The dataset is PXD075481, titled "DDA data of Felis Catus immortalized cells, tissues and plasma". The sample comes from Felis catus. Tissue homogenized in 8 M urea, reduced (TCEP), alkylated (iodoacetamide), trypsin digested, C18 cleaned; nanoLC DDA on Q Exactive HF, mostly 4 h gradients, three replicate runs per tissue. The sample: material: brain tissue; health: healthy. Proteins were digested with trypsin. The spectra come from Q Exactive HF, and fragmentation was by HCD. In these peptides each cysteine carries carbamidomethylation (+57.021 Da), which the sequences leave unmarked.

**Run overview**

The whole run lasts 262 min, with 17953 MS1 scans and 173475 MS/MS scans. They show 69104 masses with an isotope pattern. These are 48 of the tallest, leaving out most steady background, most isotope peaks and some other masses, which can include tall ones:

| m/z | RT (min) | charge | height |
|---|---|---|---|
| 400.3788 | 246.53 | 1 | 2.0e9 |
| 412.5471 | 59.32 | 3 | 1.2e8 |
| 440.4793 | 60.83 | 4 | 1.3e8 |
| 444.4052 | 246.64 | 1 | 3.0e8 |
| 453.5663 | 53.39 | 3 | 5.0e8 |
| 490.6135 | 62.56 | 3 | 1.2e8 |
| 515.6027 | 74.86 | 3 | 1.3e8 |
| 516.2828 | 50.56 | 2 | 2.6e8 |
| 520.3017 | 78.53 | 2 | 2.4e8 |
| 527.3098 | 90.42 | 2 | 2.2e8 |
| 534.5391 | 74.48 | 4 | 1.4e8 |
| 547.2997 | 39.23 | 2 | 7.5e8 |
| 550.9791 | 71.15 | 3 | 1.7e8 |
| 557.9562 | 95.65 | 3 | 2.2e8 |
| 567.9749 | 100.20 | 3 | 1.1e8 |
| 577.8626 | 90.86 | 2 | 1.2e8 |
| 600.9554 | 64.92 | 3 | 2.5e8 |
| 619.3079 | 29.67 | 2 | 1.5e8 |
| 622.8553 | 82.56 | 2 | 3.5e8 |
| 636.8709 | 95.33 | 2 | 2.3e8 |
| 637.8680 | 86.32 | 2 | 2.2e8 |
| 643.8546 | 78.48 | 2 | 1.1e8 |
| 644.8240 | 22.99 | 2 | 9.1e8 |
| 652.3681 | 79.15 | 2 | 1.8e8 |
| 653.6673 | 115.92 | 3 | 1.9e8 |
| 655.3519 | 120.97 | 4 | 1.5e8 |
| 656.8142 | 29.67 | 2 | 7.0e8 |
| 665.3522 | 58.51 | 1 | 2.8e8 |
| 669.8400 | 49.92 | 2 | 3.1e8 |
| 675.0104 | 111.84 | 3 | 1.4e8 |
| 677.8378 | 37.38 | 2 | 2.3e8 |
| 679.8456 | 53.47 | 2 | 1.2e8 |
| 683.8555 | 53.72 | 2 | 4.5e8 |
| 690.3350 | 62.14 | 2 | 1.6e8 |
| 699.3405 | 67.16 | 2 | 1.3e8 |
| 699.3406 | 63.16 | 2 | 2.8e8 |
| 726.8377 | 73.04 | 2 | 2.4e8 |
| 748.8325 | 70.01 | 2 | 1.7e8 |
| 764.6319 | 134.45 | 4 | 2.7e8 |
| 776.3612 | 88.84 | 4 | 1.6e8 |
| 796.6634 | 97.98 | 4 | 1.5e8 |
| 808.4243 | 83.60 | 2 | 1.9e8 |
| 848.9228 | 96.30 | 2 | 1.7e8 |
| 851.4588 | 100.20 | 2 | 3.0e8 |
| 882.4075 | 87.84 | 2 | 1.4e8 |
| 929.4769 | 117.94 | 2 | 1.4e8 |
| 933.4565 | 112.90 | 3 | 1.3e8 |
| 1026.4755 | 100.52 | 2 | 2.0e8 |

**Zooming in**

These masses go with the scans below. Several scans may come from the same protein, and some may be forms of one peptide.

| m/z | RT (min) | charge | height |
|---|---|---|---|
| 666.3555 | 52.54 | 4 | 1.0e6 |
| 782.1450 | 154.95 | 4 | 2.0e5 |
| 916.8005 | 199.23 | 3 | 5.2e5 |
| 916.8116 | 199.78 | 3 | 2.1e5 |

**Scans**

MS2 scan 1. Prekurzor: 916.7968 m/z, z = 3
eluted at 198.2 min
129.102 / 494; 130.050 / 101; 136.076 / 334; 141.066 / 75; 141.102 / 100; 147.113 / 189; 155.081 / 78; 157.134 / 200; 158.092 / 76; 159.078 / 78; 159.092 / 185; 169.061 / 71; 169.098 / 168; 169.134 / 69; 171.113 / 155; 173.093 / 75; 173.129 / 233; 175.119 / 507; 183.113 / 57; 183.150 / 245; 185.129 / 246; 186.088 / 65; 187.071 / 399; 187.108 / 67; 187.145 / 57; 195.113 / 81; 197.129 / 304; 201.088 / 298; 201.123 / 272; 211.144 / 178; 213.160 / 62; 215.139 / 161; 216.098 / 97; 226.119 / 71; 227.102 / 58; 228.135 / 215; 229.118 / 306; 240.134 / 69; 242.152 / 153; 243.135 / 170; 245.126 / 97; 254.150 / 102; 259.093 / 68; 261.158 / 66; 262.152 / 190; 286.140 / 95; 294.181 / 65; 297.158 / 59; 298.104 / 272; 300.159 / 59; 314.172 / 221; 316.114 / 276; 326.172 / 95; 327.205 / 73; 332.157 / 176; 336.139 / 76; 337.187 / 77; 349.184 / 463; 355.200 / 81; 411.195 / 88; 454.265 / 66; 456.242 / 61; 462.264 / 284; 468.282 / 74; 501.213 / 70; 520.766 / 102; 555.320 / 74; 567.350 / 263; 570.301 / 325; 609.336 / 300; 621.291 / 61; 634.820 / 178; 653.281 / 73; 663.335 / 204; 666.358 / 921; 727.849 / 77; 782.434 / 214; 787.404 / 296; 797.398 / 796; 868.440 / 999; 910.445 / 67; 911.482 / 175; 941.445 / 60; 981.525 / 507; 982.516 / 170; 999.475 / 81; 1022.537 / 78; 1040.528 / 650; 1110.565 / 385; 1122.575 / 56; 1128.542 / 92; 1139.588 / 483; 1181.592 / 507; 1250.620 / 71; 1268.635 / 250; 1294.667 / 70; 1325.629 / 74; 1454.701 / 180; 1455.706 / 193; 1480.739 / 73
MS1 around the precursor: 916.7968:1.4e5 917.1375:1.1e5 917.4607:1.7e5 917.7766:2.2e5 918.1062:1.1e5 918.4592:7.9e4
Rank 1: VPGTVLSQEEVEGELAELAMGFLSSR
Estimated probability: 95%
From: PPM-type phosphatase domain-containing protein (PPM1F, A0ABI8A8B7)
Matched peaks:
m/z 175.119: y1
m/z 262.152: y2
m/z 349.184: y3
m/z 462.264: y4
m/z 609.336: y5
m/z 666.358: y6
m/z 797.398: y7
m/z 868.440: y8
m/z 981.525: y9
m/z 1110.565: y10
m/z 1181.592: y11
m/z 1294.667: y12
m/z 1480.739: y14
m/z 197.129: b2
m/z 254.150: b3
m/z 355.200: b4
m/z 454.265: b5
m/z 567.350: b6
m/z 782.434: b8
m/z 911.482: b9
m/z 1040.528: b10
m/z 1139.588: b11
m/z 1268.635: b12
m/z 1454.701: b14
m/z 158.092: y1-NH3
m/z 245.126: y2-NH3
m/z 332.157: y3-NH3
m/z 910.445: y17-H2O++
m/z 337.187: b4-H2O
m/z 1122.575: b11-NH3
m/z 1250.620: b12-H2O
m/z 169.134: a2
m/z 327.205: a4
m/z 141.066: internal GT-H2O
m/z 155.081: internal PG
m/z 157.134: internal LA-CO
m/z 159.078: internal GT
m/z 169.061: internal EG-H2O
m/z 173.093: internal AE-CO
m/z 173.129: internal TV-CO
m/z 183.113: internal TV-H2O
m/z 185.129: internal LA
m/z 187.071: internal EG
m/z 201.088: internal AE
m/z 201.123: internal TV
m/z 213.160: internal VL
m/z 215.139: internal EL-CO
m/z 216.098: internal SQ
m/z 229.118: internal EV
m/z 243.135: internal EL
m/z 259.093: internal EE
m/z 261.158: internal FL
m/z 286.140: internal VEG
m/z 298.104: internal EGE-H2O
m/z 314.172: internal ELA
m/z 316.114: internal EGE
m/z 336.139: internal MGF
m/z 468.282: internal PGTVL
m/z 1455.706: b14 isotope

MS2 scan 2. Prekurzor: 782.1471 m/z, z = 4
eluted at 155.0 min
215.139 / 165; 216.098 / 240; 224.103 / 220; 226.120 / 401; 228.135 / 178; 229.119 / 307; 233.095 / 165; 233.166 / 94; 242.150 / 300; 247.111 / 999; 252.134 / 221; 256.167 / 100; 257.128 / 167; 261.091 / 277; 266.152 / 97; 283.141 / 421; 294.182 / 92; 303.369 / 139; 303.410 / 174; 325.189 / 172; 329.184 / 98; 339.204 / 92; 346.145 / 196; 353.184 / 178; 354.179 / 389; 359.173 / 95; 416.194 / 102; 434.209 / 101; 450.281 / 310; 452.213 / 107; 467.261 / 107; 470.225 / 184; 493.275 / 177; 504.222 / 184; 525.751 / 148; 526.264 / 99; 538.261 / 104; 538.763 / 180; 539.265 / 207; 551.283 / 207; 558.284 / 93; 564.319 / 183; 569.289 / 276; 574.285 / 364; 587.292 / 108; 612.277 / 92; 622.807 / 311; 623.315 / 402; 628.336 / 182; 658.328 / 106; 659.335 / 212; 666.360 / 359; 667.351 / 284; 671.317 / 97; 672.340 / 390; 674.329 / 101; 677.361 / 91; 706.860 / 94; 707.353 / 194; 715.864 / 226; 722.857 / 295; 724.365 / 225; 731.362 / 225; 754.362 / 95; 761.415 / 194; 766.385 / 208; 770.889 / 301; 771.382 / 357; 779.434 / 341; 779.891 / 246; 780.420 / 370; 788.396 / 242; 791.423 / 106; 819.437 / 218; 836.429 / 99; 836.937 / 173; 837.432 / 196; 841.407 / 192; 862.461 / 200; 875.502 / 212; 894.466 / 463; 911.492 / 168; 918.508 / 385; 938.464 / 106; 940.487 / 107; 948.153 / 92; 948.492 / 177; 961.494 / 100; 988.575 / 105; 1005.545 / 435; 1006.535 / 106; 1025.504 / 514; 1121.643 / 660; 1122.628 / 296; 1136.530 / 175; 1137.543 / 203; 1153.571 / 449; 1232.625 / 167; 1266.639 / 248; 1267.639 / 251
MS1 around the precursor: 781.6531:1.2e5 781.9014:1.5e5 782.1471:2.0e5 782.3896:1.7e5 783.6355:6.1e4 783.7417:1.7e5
Rank 1: NAPPPLASCLAHEAVSQLLQMDLSEFRK isolated at M+3
Estimated probability: 40%
Not ruled out: N[Deamidated]APPPLASCLAHEAVSQLLQMDLSEFRK isolated at M+2 (25%); NAPPPLASCLAHEAVSQ[Deamidated]LLQMDLSEFRK isolated at M+2 (20%)
The 1 Da shift has two readings: isotope or deamidation.
From: PPM-type phosphatase domain-containing protein (PPM1F, A0ABI8A8B7)
Matched peaks under the best match:
m/z 450.281: y3
m/z 666.360: y5
m/z 779.434: y6
m/z 894.466: y7
m/z 1025.504: y8
m/z 1153.571: y9
m/z 1266.639: y10
m/z 283.141: b3
m/z 1136.530: y9-NH3
m/z 731.362: b8-NH3
m/z 671.317: b13-NH3++
m/z 1137.543: y9-NH3 isotope
m/z 1267.639: y10 isotope

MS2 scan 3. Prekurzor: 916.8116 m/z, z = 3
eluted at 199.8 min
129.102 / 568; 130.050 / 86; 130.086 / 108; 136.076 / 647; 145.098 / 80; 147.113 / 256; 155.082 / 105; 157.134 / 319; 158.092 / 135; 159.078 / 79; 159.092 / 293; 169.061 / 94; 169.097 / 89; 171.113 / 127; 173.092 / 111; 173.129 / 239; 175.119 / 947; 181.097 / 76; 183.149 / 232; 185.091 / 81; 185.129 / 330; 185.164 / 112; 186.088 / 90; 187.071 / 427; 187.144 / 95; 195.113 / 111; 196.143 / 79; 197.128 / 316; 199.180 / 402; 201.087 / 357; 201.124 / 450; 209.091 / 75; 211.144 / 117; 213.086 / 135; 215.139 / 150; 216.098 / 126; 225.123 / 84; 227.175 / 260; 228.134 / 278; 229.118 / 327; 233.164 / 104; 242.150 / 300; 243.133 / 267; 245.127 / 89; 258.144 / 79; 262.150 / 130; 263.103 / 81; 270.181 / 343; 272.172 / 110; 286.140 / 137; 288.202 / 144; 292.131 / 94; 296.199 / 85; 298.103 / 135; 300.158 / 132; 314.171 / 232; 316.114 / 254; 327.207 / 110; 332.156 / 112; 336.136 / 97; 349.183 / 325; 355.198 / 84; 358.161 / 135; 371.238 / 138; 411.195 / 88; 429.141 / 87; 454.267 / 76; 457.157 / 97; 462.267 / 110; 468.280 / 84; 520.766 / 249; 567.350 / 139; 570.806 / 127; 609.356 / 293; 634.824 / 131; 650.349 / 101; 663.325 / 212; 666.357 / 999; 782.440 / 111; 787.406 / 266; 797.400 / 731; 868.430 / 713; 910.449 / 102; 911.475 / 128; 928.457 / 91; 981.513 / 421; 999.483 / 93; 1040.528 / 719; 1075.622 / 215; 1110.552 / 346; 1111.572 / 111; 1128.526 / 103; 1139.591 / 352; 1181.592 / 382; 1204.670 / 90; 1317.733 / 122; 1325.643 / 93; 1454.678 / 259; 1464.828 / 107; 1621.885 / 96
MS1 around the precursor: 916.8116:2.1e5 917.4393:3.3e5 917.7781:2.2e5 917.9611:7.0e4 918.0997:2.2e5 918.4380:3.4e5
The same precursor as scan 1, but 2 min later. The peaks in common include scan 1's y3, y4, y6, y7, y8, y9, y10 and y11.
Rank 1: VPGTVLSQEEVEGELAELAMGFLSSR
Estimated probability: 99%
From: PPM-type phosphatase domain-containing protein (PPM1F, A0ABI8A8B7)
Matched peaks:
m/z 175.119: y1
m/z 262.150: y2
m/z 349.183: y3
m/z 462.267: y4
m/z 666.357: y6
m/z 797.400: y7
m/z 868.430: y8
m/z 981.513: y9
m/z 1110.552: y10
m/z 1181.592: y11
m/z 197.128: b2
m/z 355.198: b4
m/z 454.267: b5
m/z 567.350: b6
m/z 782.440: b8
m/z 911.475: b9
m/z 1040.528: b10
m/z 1139.591: b11
m/z 1325.643: b13
m/z 1454.678: b14
m/z 158.092: y1-NH3
m/z 245.127: y2-NH3
m/z 332.156: y3-NH3
m/z 910.449: y17-H2O++
m/z 258.144: internal GTV
m/z 286.140: internal VEG
m/z 298.103: internal EGE-H2O
m/z 314.171: internal ELA
m/z 316.114: internal EGE
m/z 336.136: internal MGF
m/z 358.161: internal EEV
m/z 468.280: internal PGTVL
Looks chimeric with: GVLVFLEQALIQYALR (2+, m/z 917.04): b3 270.181, y2 288.202, y9 1075.622, y10 1204.670, y12 1464.828

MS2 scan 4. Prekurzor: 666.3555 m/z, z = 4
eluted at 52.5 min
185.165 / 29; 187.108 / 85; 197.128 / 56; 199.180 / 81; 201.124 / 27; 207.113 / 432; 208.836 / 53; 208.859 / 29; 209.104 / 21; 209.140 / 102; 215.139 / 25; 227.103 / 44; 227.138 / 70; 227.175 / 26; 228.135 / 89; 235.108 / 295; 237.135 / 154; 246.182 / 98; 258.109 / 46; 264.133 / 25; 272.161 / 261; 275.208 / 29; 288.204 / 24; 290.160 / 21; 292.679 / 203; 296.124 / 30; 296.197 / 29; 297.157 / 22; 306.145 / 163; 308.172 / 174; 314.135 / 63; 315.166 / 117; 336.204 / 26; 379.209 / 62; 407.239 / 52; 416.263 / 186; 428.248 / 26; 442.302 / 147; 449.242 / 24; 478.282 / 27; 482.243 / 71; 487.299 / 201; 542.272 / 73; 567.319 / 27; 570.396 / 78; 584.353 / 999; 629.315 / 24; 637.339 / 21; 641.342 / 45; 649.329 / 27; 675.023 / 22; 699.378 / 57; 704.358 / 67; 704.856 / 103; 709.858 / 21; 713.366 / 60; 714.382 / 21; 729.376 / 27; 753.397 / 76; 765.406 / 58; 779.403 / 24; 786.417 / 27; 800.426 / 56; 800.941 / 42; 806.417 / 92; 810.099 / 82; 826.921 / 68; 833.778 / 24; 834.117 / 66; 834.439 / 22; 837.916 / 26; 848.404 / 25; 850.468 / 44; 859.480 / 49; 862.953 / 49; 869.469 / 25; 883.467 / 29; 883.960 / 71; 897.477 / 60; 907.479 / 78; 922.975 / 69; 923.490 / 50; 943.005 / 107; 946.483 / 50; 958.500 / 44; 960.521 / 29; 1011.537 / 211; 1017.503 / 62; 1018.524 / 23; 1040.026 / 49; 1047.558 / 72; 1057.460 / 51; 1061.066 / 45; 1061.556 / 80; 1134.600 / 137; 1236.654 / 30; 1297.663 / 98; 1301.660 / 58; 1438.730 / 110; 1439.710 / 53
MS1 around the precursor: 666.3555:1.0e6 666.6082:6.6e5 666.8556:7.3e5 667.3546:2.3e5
Rank 1: YAAVHVHANVAHRPELPTDPAGALR
Estimated probability: 99%
From: PPM-type phosphatase domain-containing protein (PPM1F, A0ABI8A8B7)
Matched peaks:
m/z 288.204: y2
m/z 416.263: y4
m/z 487.299: y5
m/z 584.353: y6
m/z 292.679: y6++
m/z 699.378: y7
m/z 800.426: y8
m/z 897.477: y9
m/z 449.242: y9++
m/z 1236.654: y12
m/z 765.406: y14++
m/z 800.941: y15++
m/z 850.468: y16++
m/z 567.319: y16+++
m/z 907.479: y17++
m/z 943.005: y18++
m/z 1011.537: y19++
m/z 1061.066: y20++
m/z 753.397: y21+++
m/z 786.417: y22+++
m/z 810.099: y23+++
m/z 833.778: y24+++
m/z 235.108: b2
m/z 306.145: b3
m/z 542.272: b5
m/z 641.342: b6
m/z 482.243: b9++
m/z 826.921: b15++
m/z 883.467: b16++
m/z 1040.026: b19++
m/z 922.975: b17-H2O++
m/z 923.490: b17-NH3++
m/z 207.113: a2
m/z 209.104: internal HA
m/z 209.140: internal VH-CO
m/z 227.103: internal PE
m/z 237.135: internal VH
m/z 296.124: internal PTD-H2O
m/z 297.157: internal PAGA
m/z 308.172: internal AVH
m/z 314.135: internal PTD
m/z 336.204: internal VHV
m/z 379.209: internal AAVH
m/z 407.239: internal AVHV
m/z 834.117: y24+++ isotope

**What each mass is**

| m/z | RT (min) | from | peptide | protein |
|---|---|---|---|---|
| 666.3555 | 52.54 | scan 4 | YAAVHVHANVAHRPELPTDPAGALR | PPM1F |
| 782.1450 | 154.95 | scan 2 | NAPPPLASCLAHEAVSQLLQMDLSEFRK isolated at M+3 (uncertain) | PPM1F |
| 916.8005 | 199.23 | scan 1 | VPGTVLSQEEVEGELAELAMGFLSSR | PPM1F |
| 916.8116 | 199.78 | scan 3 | VPGTVLSQEEVEGELAELAMGFLSSR | PPM1F |

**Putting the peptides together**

- Scans 1, 2, 3 and 4: 3 peptides of PPM-type phosphatase domain-containing protein (PPM1F, A0ABI8A8B7). These scans cover residues 41-94 and 208-232 of its 445 residues.